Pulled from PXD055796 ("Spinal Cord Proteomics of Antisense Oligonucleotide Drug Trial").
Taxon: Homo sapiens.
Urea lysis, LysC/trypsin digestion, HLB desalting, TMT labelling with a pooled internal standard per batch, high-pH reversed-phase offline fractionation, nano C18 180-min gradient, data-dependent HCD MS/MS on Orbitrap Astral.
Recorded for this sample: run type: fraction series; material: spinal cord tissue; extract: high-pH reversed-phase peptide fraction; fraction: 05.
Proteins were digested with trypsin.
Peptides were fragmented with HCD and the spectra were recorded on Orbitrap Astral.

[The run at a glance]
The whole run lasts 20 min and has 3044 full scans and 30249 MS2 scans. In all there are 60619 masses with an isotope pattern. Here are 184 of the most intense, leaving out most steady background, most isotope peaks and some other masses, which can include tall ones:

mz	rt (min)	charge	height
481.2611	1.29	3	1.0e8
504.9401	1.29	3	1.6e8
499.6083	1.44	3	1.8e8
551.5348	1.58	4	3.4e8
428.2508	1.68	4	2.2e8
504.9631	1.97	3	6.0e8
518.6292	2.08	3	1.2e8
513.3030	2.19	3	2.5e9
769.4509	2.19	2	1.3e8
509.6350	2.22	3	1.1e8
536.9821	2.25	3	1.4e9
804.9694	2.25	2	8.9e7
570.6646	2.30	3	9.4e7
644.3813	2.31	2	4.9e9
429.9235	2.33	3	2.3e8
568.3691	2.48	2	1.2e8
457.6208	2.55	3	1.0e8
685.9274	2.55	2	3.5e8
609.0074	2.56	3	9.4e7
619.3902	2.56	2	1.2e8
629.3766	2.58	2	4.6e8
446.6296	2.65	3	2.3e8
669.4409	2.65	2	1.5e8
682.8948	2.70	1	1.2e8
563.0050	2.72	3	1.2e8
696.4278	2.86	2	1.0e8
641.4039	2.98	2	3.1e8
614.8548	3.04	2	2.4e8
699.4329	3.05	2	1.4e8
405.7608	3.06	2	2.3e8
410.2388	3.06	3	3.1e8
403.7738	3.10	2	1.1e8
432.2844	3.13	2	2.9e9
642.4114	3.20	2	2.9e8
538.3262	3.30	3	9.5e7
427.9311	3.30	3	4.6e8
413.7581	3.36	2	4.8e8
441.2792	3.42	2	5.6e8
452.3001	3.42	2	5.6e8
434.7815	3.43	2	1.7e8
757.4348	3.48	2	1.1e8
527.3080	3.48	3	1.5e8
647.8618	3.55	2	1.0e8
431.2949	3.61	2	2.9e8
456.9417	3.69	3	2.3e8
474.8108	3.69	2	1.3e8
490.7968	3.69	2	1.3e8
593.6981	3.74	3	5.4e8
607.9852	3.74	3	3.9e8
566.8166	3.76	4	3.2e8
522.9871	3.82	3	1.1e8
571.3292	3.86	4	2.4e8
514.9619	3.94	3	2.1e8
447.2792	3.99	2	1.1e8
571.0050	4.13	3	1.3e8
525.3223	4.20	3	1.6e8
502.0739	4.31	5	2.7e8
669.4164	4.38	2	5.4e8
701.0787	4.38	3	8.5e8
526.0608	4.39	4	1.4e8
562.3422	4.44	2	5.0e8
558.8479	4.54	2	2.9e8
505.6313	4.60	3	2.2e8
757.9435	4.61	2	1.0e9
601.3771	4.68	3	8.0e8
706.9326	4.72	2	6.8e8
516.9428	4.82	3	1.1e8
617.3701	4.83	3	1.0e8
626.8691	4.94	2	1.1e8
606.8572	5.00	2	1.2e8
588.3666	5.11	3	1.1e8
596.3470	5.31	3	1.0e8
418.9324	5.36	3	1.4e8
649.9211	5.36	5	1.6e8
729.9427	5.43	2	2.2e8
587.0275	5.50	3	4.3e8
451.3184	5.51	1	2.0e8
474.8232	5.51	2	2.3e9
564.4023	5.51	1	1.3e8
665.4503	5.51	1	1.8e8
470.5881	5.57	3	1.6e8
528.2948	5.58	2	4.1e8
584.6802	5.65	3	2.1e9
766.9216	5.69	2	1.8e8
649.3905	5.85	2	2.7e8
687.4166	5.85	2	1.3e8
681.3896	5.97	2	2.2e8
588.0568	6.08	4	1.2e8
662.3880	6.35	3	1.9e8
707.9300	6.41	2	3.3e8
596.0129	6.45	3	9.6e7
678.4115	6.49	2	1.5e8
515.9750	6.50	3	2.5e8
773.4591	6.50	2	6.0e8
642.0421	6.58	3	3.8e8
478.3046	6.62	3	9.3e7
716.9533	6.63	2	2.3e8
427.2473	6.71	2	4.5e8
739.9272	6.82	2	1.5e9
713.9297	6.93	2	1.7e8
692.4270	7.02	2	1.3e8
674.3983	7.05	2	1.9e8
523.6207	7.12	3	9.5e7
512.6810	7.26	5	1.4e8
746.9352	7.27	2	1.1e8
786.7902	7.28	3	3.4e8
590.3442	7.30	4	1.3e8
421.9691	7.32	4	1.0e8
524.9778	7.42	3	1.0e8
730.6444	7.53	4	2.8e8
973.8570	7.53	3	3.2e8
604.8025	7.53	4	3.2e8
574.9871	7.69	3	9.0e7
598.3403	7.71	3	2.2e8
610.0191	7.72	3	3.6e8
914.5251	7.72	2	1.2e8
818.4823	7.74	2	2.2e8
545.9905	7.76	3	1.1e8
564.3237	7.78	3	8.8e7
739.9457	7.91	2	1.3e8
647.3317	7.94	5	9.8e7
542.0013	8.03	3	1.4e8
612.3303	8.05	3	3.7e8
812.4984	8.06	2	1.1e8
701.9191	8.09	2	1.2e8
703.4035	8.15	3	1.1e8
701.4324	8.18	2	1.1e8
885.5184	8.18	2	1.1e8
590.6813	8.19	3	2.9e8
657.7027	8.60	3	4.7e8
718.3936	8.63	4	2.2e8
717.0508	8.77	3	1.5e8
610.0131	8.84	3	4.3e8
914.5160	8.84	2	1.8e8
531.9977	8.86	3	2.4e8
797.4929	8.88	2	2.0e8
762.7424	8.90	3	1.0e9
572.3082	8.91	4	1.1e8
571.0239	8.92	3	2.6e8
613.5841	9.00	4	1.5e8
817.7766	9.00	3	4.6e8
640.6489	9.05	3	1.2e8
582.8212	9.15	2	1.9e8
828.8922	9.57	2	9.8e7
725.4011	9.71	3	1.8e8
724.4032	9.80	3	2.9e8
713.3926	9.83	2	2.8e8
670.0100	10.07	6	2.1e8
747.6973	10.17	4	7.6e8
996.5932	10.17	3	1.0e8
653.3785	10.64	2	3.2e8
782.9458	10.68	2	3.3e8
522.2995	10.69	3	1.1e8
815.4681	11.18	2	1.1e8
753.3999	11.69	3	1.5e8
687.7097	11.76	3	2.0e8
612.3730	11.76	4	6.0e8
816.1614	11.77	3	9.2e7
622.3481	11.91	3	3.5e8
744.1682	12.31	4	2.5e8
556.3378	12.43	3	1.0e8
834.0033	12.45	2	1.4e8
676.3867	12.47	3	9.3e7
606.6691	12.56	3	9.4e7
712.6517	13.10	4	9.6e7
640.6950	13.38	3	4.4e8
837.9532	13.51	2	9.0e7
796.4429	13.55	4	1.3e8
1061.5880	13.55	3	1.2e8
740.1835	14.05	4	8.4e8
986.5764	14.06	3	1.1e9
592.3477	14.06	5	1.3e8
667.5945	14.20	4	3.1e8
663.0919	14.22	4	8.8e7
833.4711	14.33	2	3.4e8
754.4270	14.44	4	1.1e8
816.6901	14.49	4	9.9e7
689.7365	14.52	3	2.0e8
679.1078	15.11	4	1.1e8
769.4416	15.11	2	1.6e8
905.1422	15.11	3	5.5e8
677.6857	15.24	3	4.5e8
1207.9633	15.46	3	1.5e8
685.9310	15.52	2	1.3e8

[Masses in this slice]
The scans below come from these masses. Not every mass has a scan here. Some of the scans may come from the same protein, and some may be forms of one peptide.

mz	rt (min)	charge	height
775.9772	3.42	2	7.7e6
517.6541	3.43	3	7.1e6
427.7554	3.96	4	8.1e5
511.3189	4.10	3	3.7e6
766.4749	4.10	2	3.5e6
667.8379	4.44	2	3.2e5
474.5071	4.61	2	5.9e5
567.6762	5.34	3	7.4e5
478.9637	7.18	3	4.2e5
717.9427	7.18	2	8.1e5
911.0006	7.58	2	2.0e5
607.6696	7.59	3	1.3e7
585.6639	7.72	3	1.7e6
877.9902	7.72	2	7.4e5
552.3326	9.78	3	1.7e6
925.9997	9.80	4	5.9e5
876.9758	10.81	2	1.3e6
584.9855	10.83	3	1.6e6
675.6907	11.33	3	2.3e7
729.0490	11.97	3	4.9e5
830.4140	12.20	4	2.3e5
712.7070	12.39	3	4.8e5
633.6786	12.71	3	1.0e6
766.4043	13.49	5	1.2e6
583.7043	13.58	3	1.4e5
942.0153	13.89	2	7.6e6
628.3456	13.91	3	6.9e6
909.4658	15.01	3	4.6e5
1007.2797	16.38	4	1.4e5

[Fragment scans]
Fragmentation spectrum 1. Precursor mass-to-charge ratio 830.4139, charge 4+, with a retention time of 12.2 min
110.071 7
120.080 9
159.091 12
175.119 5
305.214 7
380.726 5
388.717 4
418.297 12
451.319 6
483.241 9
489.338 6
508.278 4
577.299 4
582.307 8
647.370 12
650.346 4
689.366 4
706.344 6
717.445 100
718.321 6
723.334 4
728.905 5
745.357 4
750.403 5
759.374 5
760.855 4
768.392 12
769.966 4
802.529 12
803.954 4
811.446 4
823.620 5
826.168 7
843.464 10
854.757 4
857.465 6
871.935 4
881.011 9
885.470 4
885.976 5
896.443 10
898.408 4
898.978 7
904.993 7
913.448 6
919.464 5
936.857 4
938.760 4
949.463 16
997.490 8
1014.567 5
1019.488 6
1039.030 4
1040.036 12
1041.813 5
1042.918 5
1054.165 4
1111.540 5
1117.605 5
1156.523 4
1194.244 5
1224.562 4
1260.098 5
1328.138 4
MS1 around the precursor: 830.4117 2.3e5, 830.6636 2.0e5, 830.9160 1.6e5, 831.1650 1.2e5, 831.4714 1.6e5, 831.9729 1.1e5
Identified fragments:
110.07: H immonium
120.08: F immonium
159.09: W immonium
175.12: y1
305.21: intact tag
418.30: b1
483.24: y4
582.31: y5
647.37: b3
718.32: int(PAWTFD)
728.91: b11 2+
768.39: y6
826.17: precursor-NH3 4+
857.47: b13 2+
896.44: y8
898.98: b14-H2O 2+
997.49: y9
1039.03: b16 2+
1111.54: y10
1224.56: y11-H2O
1328.14: y24-NH3 2+
Possible sequences:
1. [+304.2071]-LNDISAGDRIPAWTFDMNTGAWVNHGR (0.90)
Protein: Protein FAM171B (FAM171B, Q6P995)

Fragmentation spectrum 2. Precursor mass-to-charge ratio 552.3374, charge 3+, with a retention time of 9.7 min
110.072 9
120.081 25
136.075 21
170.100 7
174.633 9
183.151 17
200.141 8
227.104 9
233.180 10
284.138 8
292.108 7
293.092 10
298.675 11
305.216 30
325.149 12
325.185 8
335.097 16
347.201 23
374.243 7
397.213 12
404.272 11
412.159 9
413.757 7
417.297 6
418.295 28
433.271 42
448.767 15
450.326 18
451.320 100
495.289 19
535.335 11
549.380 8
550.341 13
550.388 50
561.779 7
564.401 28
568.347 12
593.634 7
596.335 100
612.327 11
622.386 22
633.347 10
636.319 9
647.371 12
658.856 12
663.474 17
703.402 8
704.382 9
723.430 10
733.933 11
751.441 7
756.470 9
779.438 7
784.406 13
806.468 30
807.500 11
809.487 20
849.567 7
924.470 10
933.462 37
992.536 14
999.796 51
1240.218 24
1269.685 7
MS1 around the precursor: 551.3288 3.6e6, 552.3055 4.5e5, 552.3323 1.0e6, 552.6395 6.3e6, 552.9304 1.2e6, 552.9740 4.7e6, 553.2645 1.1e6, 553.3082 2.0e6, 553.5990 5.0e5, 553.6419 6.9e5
Identified fragments:
136.08: Y immonium
305.22: intact tag
433.27: b1
451.32: y1
550.39: y2
568.35: a2
596.34: b2
663.47: y3
806.47: b4
992.54: b6
Possible sequences:
1. [+304.2071]-QYPIADLVK[+304.2071] (0.99)
Protein: NAD(P) transhydrogenase, mitochondrial (NNT, Q13423)

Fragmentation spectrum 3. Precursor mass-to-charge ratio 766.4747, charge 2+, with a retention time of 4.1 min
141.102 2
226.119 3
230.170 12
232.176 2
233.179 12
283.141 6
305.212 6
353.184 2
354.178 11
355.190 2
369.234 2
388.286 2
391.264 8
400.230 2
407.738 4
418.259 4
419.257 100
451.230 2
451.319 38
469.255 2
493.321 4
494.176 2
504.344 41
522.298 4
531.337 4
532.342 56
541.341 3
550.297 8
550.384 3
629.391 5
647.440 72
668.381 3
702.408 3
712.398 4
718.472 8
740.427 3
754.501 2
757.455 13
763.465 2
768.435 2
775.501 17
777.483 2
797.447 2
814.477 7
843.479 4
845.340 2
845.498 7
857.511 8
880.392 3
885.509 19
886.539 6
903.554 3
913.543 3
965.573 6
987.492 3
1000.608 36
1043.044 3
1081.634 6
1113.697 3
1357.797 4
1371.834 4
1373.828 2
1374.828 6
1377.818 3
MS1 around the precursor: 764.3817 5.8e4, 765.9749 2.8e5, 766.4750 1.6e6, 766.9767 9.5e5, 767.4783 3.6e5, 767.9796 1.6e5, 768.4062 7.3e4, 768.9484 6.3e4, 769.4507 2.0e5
Identified fragments:
226.12: int(PQ)
283.14: int(PQG)
305.21: intact tag
354.18: int(PQGA)
391.26: a1
419.26: b1
451.23: int(PQGAP)
451.32: y1
504.34: a2
532.34: b2
550.30: int(PQGAPV)
550.38: y2
629.39: b3
647.44: y3
718.47: y4
740.43: b4-NH3
757.46: b4
775.50: y5
797.45: b5-NH3
814.48: b5
857.51: a6
885.51: b6
886.54: y6-NH3
903.55: y6
1000.61: y7
1081.63: b8
1113.70: y8
Possible sequences:
1. [+304.2071]-NIPQGAPVK[+304.2071] (0.99)
Protein: NAD(P) transhydrogenase, mitochondrial (NNT, Q13423)

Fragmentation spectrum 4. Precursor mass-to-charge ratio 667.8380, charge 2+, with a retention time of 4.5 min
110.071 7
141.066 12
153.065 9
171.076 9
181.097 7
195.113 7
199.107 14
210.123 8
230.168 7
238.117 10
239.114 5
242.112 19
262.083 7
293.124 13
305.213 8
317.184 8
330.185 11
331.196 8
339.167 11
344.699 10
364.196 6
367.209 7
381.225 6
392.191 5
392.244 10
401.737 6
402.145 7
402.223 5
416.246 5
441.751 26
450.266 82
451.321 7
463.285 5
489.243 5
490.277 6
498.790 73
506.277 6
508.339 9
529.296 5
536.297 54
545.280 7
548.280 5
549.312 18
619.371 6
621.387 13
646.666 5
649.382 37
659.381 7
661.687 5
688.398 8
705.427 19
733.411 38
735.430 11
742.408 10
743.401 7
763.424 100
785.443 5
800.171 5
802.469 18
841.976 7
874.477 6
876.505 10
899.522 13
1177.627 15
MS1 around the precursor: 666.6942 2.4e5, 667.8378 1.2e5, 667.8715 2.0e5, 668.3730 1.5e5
Identified fragments: nothing assigned
Possible sequences: no reliable match

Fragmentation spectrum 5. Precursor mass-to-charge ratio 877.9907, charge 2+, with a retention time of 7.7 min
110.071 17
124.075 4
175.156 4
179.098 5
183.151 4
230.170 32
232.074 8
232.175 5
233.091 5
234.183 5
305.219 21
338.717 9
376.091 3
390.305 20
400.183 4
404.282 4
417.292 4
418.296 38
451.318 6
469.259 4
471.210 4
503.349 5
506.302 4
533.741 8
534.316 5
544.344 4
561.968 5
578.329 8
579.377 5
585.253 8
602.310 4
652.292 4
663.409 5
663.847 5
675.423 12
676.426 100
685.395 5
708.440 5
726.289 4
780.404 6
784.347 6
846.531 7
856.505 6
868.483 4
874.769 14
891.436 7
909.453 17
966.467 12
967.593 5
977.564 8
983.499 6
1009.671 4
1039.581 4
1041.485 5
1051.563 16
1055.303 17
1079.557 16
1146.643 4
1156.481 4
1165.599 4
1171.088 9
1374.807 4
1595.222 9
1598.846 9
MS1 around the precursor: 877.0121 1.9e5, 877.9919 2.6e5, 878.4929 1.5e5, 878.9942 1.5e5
Identified fragments:
232.07: int(C[+57.0215]A)
390.31: a1
418.30: b1
451.32: y1
578.33: b2
579.38: y2
676.43: y3
780.40: b4
846.53: y5
891.44: b5-H2O
909.45: b5
966.47: b6
1051.56: a7
1079.56: b7
Possible sequences:
1. [+304.2071]-IC[+57.0215]AMEGLPQK[+304.2071] (0.99)
Protein: Afamin (AFM, P43652)

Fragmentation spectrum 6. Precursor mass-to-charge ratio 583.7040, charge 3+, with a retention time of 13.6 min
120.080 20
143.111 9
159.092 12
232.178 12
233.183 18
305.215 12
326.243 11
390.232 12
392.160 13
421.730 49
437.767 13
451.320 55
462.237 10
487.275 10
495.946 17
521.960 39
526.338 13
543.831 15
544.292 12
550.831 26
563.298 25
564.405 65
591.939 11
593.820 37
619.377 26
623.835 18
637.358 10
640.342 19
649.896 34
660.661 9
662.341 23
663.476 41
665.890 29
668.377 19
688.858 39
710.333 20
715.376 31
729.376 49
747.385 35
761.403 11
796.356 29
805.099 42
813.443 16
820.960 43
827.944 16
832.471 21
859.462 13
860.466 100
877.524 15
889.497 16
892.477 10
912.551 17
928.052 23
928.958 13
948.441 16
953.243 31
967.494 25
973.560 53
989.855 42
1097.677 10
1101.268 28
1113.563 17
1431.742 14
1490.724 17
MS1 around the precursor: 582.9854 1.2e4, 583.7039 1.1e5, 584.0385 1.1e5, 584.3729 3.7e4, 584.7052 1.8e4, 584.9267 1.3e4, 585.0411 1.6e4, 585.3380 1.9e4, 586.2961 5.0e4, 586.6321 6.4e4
Identified fragments:
305.22: intact tag
326.24: int(LLV)
451.32: y1
563.30: b2
564.41: y2
663.48: y3
729.38: b4-H2O
747.39: b4
832.47: a5
860.47: b5
973.56: b6
Possible sequences:
1. [+304.2071]-EEPSLLLVLK[+304.2071] (0.99)
Protein: Inositol hexakisphosphate and diphosphoinositol-pentakisphosphate kinase 2 (PPIP5K2, O43314)

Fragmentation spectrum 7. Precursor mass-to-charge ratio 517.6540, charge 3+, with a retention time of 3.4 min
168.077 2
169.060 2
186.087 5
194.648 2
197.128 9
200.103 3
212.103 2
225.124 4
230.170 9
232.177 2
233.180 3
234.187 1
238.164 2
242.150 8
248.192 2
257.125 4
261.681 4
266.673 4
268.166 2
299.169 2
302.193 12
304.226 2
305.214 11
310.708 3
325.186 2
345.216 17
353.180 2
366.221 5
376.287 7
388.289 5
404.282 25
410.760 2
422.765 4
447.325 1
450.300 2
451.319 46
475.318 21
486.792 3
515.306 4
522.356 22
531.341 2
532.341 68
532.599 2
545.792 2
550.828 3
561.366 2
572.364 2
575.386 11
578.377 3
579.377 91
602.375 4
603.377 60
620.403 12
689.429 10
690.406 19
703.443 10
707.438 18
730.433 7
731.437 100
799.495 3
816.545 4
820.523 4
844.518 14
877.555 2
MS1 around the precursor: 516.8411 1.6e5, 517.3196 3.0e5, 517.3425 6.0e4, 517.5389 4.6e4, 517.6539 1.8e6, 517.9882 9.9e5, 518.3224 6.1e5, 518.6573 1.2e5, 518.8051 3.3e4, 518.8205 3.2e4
Identified fragments:
186.09: int(QG)
200.10: int(AQ)
242.15: int(QI)
257.13: int(GAQ)
261.68: y2 2+
299.17: int(IQG)
305.21: intact tag
376.29: a1
404.28: b1
410.76: y5 2+
447.33: a2
451.32: y1
475.32: b2
522.36: y2
532.34: b3
561.37: y3-H2O
575.39: a4
579.38: y3
603.38: b4
689.43: y4-H2O
690.41: y4-NH3
703.44: a5
707.44: y4
731.44: b5
820.52: y5
844.52: b6
Possible sequences:
1. [+304.2071]-VAGAQIQGAK[+304.2071] (0.99)
Protein: NAD(P) transhydrogenase, mitochondrial (NNT, Q13423)

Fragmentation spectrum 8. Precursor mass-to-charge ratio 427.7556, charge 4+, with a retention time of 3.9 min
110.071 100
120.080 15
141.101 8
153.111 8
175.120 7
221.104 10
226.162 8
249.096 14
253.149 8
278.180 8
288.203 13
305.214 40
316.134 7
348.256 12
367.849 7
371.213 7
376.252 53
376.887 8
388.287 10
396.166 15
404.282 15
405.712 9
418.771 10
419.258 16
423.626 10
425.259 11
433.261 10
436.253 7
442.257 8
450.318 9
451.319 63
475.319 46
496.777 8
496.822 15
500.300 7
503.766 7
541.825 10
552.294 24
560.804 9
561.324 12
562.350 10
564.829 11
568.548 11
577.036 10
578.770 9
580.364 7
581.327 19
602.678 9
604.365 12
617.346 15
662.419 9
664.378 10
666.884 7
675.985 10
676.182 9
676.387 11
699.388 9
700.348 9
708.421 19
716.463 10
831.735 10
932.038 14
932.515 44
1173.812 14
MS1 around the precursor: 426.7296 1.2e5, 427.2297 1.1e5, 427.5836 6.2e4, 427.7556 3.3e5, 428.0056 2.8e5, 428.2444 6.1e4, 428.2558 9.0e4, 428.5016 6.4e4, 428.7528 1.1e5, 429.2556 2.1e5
Identified fragments:
110.07: H immonium
120.08: F immonium
226.16: y1 2+
305.21: intact tag
348.26: a1
376.25: b1
451.32: y1
475.32: b2
496.78: y5 2+
552.29: y6-NH3 2+
560.80: y6 2+
562.35: y2-H2O
564.83: b7 2+
580.36: y2
617.35: y7 2+
666.88: y8 2+
708.42: y3
716.46: b4
Possible sequences:
1. [+304.2071]-AVIQHFQEK[+304.2071] (0.99)
Protein: Amyloid-beta precursor protein (APP, P05067)

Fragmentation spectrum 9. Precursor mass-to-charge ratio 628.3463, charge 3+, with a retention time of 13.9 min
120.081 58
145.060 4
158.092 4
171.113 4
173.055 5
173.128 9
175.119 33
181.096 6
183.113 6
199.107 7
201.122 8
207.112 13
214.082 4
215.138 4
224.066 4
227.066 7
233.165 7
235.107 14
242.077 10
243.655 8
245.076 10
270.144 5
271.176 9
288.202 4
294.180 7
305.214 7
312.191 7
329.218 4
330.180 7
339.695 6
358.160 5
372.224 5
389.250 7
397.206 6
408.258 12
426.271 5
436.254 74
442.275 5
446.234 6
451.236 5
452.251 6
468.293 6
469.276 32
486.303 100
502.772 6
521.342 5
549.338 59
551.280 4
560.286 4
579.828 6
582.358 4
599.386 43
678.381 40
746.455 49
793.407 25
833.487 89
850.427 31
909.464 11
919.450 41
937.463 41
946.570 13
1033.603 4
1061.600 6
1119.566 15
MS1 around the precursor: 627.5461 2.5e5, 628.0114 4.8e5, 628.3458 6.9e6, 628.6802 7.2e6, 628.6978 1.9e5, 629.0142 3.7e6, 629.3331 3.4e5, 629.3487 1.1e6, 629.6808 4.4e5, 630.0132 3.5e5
Identified fragments:
120.08: F immonium
145.06: int(GS)
158.09: y1-NH3
171.11: int(PT-CO)
173.06: int(N[+0.9840]G)
173.13: int(SL-CO)
175.12: y1
181.10: int(PT-H2O)
183.11: int(SL-H2O)
199.11: int(PT)
201.12: int(SL)
207.11: int(SF-CO)
215.14: int(TL)
227.07: int(EN[+0.9840]-H2O)
235.11: int(SF)
243.66: y4 2+
245.08: int(EN[+0.9840])
271.18: y2-NH3
288.20: y2
294.18: int(LPT-H2O)
305.21: intact tag
312.19: int(LPT)
358.16: int(IEN[+0.9840])
372.22: y3-NH3
389.25: y3
408.26: a1
436.25: b1
468.29: y4-H2O
469.28: y4-NH3
486.30: y4
521.34: a2
549.34: b2
582.36: y5-NH3
599.39: y5
678.38: b3
746.46: y6
793.41: b4
833.49: y7
850.43: b5
909.46: a6
919.45: b6-H2O
937.46: b6
946.57: y8
1033.60: y9
1119.57: b8-H2O
Possible sequences:
1. [+304.2071]-MIEN[+0.9840]GSLSFLPTLR (0.99)
Protein: Biglycan (BGN, P21810)

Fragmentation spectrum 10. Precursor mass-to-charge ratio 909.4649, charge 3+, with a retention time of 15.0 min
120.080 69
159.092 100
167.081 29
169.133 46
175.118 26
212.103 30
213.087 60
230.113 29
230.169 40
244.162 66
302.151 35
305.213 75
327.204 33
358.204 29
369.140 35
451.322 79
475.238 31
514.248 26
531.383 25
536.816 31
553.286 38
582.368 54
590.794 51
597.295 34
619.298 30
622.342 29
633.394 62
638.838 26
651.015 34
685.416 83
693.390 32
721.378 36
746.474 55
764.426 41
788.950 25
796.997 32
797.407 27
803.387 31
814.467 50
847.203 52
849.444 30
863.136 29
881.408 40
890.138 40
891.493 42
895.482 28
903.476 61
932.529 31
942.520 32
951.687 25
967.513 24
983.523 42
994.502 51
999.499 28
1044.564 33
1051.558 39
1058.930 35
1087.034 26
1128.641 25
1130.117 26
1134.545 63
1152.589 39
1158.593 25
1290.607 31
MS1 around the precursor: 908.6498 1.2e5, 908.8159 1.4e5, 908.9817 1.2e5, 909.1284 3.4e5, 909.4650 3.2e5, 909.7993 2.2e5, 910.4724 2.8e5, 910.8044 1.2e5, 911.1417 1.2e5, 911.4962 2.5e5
Identified fragments:
120.08: F immonium
159.09: W immonium
305.21: intact tag
451.32: y1
622.34: y8-NH3 2+
685.42: y3
693.39: a3
721.38: b3
814.47: y4
881.41: b4
994.50: b5
Possible sequences:
1. [+304.2071]-WTEC[+57.0215]LWGIDPVSYESFK[+304.2071] isolated at M+1 (0.85)
Protein: Oxysterol-binding protein-related protein 2 (OSBPL2, Q9H1P3)

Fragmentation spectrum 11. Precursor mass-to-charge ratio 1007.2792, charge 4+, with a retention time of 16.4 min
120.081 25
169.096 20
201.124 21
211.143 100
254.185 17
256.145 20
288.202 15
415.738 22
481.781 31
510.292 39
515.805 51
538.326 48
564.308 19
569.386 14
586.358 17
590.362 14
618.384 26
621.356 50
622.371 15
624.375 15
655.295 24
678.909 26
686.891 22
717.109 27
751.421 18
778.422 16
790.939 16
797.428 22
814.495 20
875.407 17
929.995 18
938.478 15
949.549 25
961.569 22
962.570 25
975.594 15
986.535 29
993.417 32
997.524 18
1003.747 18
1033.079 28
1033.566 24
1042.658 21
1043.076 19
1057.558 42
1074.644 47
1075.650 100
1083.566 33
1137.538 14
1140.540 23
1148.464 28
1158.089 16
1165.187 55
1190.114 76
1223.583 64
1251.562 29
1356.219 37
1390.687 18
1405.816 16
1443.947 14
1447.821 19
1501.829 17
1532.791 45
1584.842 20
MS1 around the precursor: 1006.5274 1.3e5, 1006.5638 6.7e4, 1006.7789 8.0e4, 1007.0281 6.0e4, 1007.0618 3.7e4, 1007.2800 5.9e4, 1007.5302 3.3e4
Identified fragments:
120.08: F immonium
288.20: y2
564.31: b7 2+
618.38: b3
797.43: b11-NH3 2+
1223.58: y11
1532.79: y14
1584.84: b26-H2O 2+
Possible sequences:
1. [+304.2071]-ELAPQFHIPWSIPLEAEDIPIVPTTSGTMMELR isolated at M+3 (0.50)
Protein: Inositol hexakisphosphate and diphosphoinositol-pentakisphosphate kinase 2 (PPIP5K2, O43314), if the peptide is right

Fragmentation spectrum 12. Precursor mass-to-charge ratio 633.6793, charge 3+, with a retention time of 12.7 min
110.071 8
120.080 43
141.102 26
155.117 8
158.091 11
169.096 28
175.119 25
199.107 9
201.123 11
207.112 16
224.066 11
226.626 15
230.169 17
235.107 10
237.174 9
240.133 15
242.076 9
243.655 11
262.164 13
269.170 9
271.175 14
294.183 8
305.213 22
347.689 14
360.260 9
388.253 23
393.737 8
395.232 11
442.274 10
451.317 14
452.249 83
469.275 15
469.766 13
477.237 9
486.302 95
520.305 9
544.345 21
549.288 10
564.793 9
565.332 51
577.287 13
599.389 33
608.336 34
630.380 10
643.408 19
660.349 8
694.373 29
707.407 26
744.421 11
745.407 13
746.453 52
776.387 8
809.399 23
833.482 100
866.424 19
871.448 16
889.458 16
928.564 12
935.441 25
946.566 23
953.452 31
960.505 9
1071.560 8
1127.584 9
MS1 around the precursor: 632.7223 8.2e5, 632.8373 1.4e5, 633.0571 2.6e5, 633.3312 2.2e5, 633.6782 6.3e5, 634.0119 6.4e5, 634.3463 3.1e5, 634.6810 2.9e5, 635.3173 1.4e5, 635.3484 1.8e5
Compared with scan 9, the neutral mass is about 16.00 Da heavier. Recurring here: scan 9's y1, y4, y4 2+, y5, y6, y7 and y8. Shifted by that mass: scan 9's b1 to 452.25, b2 to 565.33, b3 to 694.37, b4 to 809.40, b5 to 866.42.
Identified fragments:
120.08: F immonium
158.09: y1-NH3
175.12: y1
199.11: int(PT)
201.12: int(SL)
207.11: int(SF-CO)
235.11: int(SF)
243.66: y4 2+
271.18: y2-NH3
305.21: intact tag
452.25: b1
469.28: y4-NH3
486.30: y4
565.33: b2
599.39: y5
630.38: b3-CH4SO
694.37: b3
745.41: b4-CH4SO
746.45: y6
809.40: b4
833.48: y7
866.42: b5
889.46: b6-CH4SO
928.56: y8-H2O
935.44: b6-H2O
946.57: y8
953.45: b6
Possible sequences:
1. [+304.2071]-M[+15.9949]IEN[+0.9840]GSLSFLPTLR (0.99)
Protein: Biglycan (BGN, P21810)

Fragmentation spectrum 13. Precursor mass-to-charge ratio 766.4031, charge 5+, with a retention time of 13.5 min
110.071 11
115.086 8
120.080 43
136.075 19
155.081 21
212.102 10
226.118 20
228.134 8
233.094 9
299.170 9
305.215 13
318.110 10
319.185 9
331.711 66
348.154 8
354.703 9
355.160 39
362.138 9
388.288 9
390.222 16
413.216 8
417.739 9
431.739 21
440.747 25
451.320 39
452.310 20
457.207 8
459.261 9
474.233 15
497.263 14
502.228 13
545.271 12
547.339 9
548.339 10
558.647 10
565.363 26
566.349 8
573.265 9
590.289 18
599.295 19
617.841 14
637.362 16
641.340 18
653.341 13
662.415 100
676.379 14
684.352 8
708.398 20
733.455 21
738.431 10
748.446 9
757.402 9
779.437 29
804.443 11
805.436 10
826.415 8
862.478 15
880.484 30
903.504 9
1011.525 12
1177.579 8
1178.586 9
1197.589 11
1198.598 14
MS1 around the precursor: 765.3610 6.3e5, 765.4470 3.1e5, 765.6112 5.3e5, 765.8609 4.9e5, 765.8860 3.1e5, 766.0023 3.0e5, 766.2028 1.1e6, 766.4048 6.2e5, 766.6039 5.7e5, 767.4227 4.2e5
Identified fragments:
120.08: F immonium
155.08: int(PG)
212.10: int(PN)
226.12: int(APG)
228.13: int(GIG)
233.09: int(TM)
299.17: int(GIGA)
305.22: intact tag
318.11: int(MEG)
331.71: y3 2+
348.15: int(AEF)
355.16: int(PGAE)
362.14: int(TME)
413.22: int(PPAF)
451.32: y1
502.23: int(PGAEF)
548.34: y2-NH3
565.36: y2
573.27: int(PGAEFA)
617.84: y9 2+
637.36: b3
662.42: y3
708.40: b4
733.46: y4
779.44: b5
862.48: b6-H2O
880.48: b6
1011.53: b7
1197.59: b9
1198.60: b9 13C
Possible sequences:
1. [+304.2071]-FGQAATMEGIGAIGGTPPAFN[+0.9840]RAAPGAEFAPNK[+304.2071] isolated at M+2 (0.85)
Protein: Non-POU domain-containing octamer-binding protein (NONO, Q15233)

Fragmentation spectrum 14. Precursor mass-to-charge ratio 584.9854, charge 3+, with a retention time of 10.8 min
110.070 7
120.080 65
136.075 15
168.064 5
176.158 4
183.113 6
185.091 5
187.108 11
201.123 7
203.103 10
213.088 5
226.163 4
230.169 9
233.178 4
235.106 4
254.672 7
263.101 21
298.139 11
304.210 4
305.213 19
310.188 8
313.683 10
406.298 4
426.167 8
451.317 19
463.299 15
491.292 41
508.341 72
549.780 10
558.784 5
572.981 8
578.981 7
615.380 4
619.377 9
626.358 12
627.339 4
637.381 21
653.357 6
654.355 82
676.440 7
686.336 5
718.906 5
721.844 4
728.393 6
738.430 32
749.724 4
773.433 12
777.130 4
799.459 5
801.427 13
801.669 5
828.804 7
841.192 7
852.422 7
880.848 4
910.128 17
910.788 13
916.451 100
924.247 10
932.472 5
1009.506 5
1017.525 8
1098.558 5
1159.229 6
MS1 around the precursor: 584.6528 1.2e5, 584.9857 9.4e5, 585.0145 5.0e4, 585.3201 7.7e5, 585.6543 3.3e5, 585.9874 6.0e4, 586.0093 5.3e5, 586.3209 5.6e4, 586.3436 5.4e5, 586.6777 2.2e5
Identified fragments:
120.08: F immonium
136.08: Y immonium
183.11: int(VT-H2O)
201.12: int(VT)
226.16: y1 2+
235.11: int(FD-CO)
254.67: y2 2+
263.10: int(FD)
305.21: intact tag
310.19: y3-H2O 2+
426.17: int(YFD)
451.32: y1
463.30: a1
491.29: b1
508.34: y2
578.98: precursor-H2O 3+
619.38: y3-H2O
626.36: a2
637.38: y3
654.36: b2
738.43: y4
773.43: a3
801.43: b3
916.45: b4
1098.56: b6-H2O
Possible sequences:
1. [+304.2071]-WYFDVTEGK[+304.2071] (0.99)
Protein: Amyloid-beta precursor protein (APP, P05067)

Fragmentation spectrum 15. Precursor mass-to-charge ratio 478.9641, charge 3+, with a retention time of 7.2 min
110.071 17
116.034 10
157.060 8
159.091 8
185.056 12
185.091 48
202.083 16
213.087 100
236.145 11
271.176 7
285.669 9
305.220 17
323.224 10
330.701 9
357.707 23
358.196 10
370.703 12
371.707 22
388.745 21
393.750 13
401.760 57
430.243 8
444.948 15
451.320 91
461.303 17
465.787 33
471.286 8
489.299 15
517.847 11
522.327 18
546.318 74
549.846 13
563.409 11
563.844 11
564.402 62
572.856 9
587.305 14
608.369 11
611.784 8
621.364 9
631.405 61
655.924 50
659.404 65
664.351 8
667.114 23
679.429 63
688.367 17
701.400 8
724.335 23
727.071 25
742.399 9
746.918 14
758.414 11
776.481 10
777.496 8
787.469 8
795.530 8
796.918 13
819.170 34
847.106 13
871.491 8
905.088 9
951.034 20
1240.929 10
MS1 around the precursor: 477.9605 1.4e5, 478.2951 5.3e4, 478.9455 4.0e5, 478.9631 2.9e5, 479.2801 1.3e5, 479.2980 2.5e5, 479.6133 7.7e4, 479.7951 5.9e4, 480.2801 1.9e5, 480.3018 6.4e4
Identified fragments:
388.75: y4 2+
451.32: y1
461.30: a2
471.29: b2-H2O
489.30: b2
546.32: b3
564.40: y2
631.41: a4
659.40: b4
679.43: y3
776.48: y4
Possible sequences:
1. [+304.2071]-PSGLPDLK[+304.2071] (0.99)
Protein: Biglycan (BGN, P21810)

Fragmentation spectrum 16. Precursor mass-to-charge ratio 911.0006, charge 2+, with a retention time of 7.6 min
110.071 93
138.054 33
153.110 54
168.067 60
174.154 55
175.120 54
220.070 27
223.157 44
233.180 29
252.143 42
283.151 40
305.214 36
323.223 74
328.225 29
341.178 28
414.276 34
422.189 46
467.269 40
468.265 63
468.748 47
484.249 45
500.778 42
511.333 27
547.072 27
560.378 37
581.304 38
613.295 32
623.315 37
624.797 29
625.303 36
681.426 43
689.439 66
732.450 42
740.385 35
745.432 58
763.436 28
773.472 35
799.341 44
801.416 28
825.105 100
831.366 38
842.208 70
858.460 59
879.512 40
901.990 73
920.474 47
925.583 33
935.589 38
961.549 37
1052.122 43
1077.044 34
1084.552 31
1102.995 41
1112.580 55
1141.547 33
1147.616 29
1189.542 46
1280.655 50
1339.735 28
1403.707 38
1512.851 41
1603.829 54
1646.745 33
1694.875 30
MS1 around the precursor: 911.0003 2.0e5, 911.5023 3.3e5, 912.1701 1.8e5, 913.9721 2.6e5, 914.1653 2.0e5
Identified fragments:
110.07: H immonium
175.12: y1
305.21: intact tag
901.99: precursor-H2O 2+
1112.58: y10
1339.74: b10
1403.71: y13
Possible sequences:
1. [+304.2071]-IYGAPGVEFTGLHR (0.90)
Protein: Lethal(2) giant larvae protein homolog 1 (LLGL1, Q15334)

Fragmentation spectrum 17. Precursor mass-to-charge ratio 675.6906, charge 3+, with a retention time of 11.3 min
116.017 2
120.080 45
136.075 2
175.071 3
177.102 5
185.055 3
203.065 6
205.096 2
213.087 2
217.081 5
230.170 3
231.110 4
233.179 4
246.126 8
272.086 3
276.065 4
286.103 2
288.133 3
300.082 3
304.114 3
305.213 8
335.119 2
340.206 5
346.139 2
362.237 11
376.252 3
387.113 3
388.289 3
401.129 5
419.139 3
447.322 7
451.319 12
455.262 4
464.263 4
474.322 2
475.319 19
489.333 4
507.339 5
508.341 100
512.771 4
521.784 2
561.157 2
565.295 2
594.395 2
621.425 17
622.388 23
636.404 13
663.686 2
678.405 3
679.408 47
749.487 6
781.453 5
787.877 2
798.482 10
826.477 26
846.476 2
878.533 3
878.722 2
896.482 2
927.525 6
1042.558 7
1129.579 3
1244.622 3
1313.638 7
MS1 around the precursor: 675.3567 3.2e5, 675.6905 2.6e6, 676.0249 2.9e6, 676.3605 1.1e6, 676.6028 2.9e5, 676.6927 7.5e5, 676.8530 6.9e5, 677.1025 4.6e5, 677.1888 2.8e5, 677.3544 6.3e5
Identified fragments:
120.08: F immonium
175.07: int(DS-CO)
177.10: int(FG-CO)
185.06: int(DS-H2O)
203.07: int(DS)
205.10: int(FG)
217.08: int(TD)
276.07: int(DC[+57.0215])
286.10: int(TDS-H2O)
304.11: int(TDS)
305.21: intact tag
362.24: b1
419.14: int(TDSD)
447.32: a2
451.32: y1
475.32: b2
508.34: y2
594.40: a3
621.43: y3
622.39: b3
679.41: b4
781.45: y4
798.48: a5
826.48: b5
896.48: y5
927.53: b6
1042.56: b7
1129.58: b8
Possible sequences:
1. [+304.2071]-GIFGFTDSDC[+57.0215]IGK[+304.2071] (0.99)
Protein: Tryptophan--tRNA ligase, cytoplasmic (WARS1, P23381)

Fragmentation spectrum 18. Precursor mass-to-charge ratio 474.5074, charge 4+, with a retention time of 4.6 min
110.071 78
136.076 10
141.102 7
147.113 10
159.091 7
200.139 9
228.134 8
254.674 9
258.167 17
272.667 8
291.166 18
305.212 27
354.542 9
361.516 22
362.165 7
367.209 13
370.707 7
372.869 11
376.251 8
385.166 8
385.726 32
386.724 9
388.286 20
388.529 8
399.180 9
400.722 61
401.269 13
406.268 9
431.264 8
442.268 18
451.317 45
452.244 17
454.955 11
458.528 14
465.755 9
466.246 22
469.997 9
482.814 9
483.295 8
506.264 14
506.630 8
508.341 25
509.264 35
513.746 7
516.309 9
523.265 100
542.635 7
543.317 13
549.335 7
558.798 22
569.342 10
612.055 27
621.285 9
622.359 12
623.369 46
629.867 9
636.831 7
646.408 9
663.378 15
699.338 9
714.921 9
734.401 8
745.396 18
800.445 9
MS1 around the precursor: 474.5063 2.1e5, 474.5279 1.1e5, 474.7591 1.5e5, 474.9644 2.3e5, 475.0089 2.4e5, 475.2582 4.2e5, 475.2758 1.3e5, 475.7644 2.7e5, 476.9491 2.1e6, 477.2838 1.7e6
Identified fragments:
110.07: H immonium
200.14: int(VQ-CO)
228.13: int(VQ)
254.67: y2 2+
305.21: intact tag
400.72: b4 2+
451.32: y1
466.25: b5 2+
470.00: precursor-H2O 4+
508.34: y2
523.27: b6 2+
623.37: y3
636.83: b8 2+
663.38: b3
734.40: y4-NH3
800.45: b4
Possible sequences:
1. [+304.2071]-LNMHMNVQN[+0.9840]GK[+304.2071] (0.90)
Protein: Amyloid-beta precursor protein (APP, P05067)

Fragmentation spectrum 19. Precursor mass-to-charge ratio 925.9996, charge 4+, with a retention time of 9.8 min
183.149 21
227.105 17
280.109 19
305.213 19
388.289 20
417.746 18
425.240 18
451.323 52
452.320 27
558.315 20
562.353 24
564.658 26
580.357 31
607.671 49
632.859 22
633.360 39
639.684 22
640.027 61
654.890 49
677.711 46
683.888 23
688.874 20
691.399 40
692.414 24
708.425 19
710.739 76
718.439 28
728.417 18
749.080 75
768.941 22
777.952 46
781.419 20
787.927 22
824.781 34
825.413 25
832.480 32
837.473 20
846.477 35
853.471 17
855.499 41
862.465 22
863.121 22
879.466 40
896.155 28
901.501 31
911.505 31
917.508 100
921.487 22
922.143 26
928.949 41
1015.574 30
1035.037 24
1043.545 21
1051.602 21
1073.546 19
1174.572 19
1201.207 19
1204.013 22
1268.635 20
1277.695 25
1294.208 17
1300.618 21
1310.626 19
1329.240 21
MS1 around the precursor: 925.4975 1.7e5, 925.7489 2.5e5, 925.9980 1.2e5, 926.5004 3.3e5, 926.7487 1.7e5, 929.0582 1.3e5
Identified fragments:
227.11: int(EP)
305.21: intact tag
425.24: int(PLVD)
451.32: y1
562.35: y2-H2O
564.66: b9 3+
580.36: y2
607.67: b10 3+
640.03: b11 3+
654.89: b6 2+
677.71: b12 3+
691.40: y3-NH3
708.43: y3
710.74: b13 3+
728.42: b7 2+
749.08: b14 3+
768.94: b8-H2O 2+
777.95: b8 2+
824.78: b16 3+
837.47: y4-H2O
846.48: b9 2+
855.50: y4
921.49: precursor-NH3 4+
1073.55: y15 2+
Possible sequences:
1. [+304.2071]-C[+57.0215]K[+304.2071]PVNTFVHEPLVDVQNVC[+57.0215]FQEK[+304.2071] isolated at M+1 (0.98)
Protein: Ribonuclease pancreatic (RNASE1, P07998)

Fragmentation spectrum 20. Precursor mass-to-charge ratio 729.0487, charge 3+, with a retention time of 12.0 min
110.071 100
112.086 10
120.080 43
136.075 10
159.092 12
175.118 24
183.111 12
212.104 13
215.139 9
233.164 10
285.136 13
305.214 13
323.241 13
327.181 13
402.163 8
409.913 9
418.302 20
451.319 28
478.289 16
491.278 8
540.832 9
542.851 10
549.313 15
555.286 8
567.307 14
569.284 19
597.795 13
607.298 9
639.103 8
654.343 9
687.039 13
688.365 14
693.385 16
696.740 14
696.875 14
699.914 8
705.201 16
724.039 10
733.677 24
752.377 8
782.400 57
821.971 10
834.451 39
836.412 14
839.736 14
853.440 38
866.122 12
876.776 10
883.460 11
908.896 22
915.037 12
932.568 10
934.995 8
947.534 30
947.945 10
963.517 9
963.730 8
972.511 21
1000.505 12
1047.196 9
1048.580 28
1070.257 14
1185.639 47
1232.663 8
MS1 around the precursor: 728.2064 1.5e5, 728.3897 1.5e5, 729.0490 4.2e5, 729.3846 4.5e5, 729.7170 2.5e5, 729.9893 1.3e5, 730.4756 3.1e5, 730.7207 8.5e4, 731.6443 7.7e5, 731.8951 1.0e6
Identified fragments:
110.07: H immonium
112.09: R-NH3 immonium
120.08: F immonium
175.12: y1
215.14: int(TI)
285.14: int(FH)
305.21: intact tag
402.16: int(DSQA)
549.31: y4
567.31: b2
569.28: b7 2+
654.34: b3
782.40: b4
834.45: y7
836.41: b5-NH3
853.44: b5
883.46: b13-H2O 2+
947.53: y8
972.51: a6
1000.51: b6
1048.58: y9
1185.64: y10
Possible sequences:
1. [+304.2071]-FDSQAFHTIGVEFLNR (0.99)
Protein: Ras-related protein Rab-9B (RAB9B, Q9NP90)

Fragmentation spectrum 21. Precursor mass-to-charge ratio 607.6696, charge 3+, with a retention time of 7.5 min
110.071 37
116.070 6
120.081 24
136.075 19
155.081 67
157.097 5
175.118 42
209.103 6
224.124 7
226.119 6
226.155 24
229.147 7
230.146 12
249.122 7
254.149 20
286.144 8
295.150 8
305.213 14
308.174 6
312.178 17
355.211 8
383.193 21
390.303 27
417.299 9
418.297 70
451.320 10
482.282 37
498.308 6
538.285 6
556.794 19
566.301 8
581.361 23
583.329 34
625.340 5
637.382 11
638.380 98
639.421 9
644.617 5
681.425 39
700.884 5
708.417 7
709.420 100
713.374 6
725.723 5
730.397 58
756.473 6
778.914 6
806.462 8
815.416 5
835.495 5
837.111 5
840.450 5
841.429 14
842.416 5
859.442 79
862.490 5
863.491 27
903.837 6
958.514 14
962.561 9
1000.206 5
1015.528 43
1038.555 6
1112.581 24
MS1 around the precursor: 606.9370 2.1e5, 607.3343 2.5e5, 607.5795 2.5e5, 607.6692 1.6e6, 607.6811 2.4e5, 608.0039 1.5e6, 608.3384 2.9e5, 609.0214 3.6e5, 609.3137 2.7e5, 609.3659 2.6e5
Identified fragments:
110.07: H immonium
120.08: F immonium
136.08: Y immonium
155.08: int(PG)
157.10: int(GV)
175.12: y1
226.12: int(GAP)
249.12: int(FT)
254.15: int(PGV)
295.15: y2-NH3
305.21: intact tag
312.18: y2
383.19: int(PGVE)
390.30: a1
418.30: b1
482.28: y4
556.79: y10 2+
566.30: y5-NH3
581.36: b2
583.33: y5
638.38: b3
681.43: a4
709.42: b4
713.37: y6-NH3
730.40: y6
835.50: a6
841.43: y7-H2O
842.42: y7-NH3
859.44: y7
863.49: b6
958.51: y8
962.56: b7
1015.53: y9
1112.58: y10
Possible sequences:
1. [+304.2071]-IYGAPGVEFTGLHR (0.99)
Protein: Lethal(2) giant larvae protein homolog 1 (LLGL1, Q15334)

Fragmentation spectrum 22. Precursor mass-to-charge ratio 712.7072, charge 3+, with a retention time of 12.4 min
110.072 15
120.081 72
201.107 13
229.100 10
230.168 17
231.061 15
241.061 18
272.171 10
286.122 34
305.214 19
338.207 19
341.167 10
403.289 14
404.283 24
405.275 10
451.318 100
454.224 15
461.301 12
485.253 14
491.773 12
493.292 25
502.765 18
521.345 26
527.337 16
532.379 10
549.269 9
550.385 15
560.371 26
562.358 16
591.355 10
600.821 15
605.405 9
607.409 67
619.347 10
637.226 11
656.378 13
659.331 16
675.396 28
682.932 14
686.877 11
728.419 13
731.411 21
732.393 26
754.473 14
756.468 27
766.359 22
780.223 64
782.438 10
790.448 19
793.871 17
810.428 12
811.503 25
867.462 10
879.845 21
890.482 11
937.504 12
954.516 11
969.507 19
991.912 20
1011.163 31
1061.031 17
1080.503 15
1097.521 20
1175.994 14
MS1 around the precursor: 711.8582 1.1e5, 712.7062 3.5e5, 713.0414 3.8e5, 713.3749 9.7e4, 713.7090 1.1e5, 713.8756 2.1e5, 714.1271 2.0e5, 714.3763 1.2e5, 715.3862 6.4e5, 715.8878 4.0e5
Identified fragments:
120.08: F immonium
286.12: int(PMG)
305.21: intact tag
404.28: b1
451.32: y1
461.30: b2
532.38: a3
550.39: y2
560.37: b3
607.41: y3
675.40: b4
754.47: y4
811.50: y5
937.50: b6
1080.50: b7-NH3
1097.52: b7
Possible sequences:
1. [+304.2071]-VGVN[+0.9840]DFC[+57.0215]PMGFGVK[+304.2071] (0.99)
Protein: Biglycan (BGN, P21810)

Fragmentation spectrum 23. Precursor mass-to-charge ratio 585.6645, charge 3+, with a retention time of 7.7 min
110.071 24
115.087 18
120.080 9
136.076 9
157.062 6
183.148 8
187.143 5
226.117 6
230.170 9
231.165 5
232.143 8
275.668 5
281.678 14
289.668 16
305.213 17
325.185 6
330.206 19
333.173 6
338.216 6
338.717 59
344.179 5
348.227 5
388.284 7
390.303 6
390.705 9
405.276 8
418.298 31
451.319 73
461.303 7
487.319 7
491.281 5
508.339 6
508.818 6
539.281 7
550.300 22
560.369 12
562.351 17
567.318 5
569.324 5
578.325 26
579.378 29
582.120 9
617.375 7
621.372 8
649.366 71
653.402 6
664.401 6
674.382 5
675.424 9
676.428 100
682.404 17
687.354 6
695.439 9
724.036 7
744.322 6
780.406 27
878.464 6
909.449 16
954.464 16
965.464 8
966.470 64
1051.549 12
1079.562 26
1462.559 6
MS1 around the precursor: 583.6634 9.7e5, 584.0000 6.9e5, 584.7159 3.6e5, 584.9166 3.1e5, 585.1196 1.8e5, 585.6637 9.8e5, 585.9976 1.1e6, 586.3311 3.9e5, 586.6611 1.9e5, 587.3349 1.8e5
Same neutral mass as scan 5, in a different charge state and at about the same time. Recurring here: scan 5's b2, b4, b5, b6, b7, y1, y2 and y3.
Identified fragments:
226.12: int(PQ)
281.68: y2-NH3 2+
305.21: intact tag
330.21: y3-NH3 2+
338.72: y3 2+
390.30: a1
418.30: b1
451.32: y1
562.35: y2-NH3
578.33: b2
579.38: y2
621.37: a3
649.37: b3
676.43: y3
780.41: b4
909.45: b5
966.47: b6
1079.56: b7
Possible sequences:
1. [+304.2071]-IC[+57.0215]AMEGLPQK[+304.2071] (0.99)
Protein: Afamin (AFM, P43652)

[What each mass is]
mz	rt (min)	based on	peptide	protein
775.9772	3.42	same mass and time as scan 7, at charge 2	[+304.2071]-VAGAQIQGAK[+304.2071]	NNT
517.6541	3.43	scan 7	[+304.2071]-VAGAQIQGAK[+304.2071]	NNT
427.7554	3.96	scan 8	[+304.2071]-AVIQHFQEK[+304.2071]	APP
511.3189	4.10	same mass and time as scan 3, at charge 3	[+304.2071]-NIPQGAPVK[+304.2071]	NNT
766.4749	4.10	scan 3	[+304.2071]-NIPQGAPVK[+304.2071]	NNT
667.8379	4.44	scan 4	unknown	-
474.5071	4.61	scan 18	[+304.2071]-LNMHMNVQN[+0.9840]GK[+304.2071]	APP
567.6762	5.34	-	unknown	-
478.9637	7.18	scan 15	[+304.2071]-PSGLPDLK[+304.2071]	BGN
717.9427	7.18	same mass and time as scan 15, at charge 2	[+304.2071]-PSGLPDLK[+304.2071]	BGN
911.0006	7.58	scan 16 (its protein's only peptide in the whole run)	[+304.2071]-IYGAPGVEFTGLHR	LLGL1 (rests on one peptide)
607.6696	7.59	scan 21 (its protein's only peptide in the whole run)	[+304.2071]-IYGAPGVEFTGLHR	LLGL1 (rests on one peptide)
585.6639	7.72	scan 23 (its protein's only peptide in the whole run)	[+304.2071]-IC[+57.0215]AMEGLPQK[+304.2071]	AFM (rests on one peptide)
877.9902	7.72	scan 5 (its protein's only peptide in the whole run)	[+304.2071]-IC[+57.0215]AMEGLPQK[+304.2071]	AFM (rests on one peptide)
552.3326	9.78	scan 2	[+304.2071]-QYPIADLVK[+304.2071]	NNT
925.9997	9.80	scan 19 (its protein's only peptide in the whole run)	[+304.2071]-C[+57.0215]K[+304.2071]PVNTFVHEPLVDVQNVC[+57.0215]FQEK[+304.2071] isolated at M+1	RNASE1 (rests on one peptide)
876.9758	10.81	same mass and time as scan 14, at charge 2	[+304.2071]-WYFDVTEGK[+304.2071]	APP
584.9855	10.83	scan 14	[+304.2071]-WYFDVTEGK[+304.2071]	APP
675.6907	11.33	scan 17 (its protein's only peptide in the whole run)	[+304.2071]-GIFGFTDSDC[+57.0215]IGK[+304.2071]	WARS1 (rests on one peptide)
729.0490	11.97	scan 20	[+304.2071]-FDSQAFHTIGVEFLNR	RAB9B
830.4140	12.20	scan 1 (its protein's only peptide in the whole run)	[+304.2071]-LNDISAGDRIPAWTFDMNTGAWVNHGR	FAM171B (rests on one peptide)
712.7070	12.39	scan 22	[+304.2071]-VGVN[+0.9840]DFC[+57.0215]PMGFGVK[+304.2071]	BGN
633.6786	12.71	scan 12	[+304.2071]-M[+15.9949]IEN[+0.9840]GSLSFLPTLR	BGN
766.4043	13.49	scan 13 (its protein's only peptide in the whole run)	[+304.2071]-FGQAATMEGIGAIGGTPPAFN[+0.9840]RAAPGAEFAPNK[+304.2071] isolated at M+2	NONO (rests on one peptide)
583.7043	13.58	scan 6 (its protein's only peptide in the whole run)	[+304.2071]-EEPSLLLVLK[+304.2071]	PPIP5K2 (rests on one peptide)
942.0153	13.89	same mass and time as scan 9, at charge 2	[+304.2071]-MIEN[+0.9840]GSLSFLPTLR	BGN
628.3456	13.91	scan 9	[+304.2071]-MIEN[+0.9840]GSLSFLPTLR	BGN
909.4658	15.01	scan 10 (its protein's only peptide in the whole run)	[+304.2071]-WTEC[+57.0215]LWGIDPVSYESFK[+304.2071] isolated at M+1	OSBPL2 (rests on one peptide)
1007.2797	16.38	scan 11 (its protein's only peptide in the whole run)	[+304.2071]-ELAPQFHIPWSIPLEAEDIPIVPTTSGTMMELR isolated at M+3 (uncertain)	PPIP5K2, if the peptide is right (rests on one peptide)

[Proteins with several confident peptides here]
- Scans 2, 3 and 7: 3 peptides of NAD(P) transhydrogenase, mitochondrial (NNT, Q13423). These scans cover residues 108-117, 443-451 and 941-949 of its 1086 residues.
- Scans 8, 14 and 18: 3 peptides of Amyloid-beta precursor protein (APP, P05067). These scans cover residues 41-51, 307-315 and 430-438 of its 770 residues.
- Scans 9, 12, 15 and 22: 3 peptides of Biglycan (BGN, P21810). These scans cover residues 267-280, 293-300 and 315-328 of its 368 residues.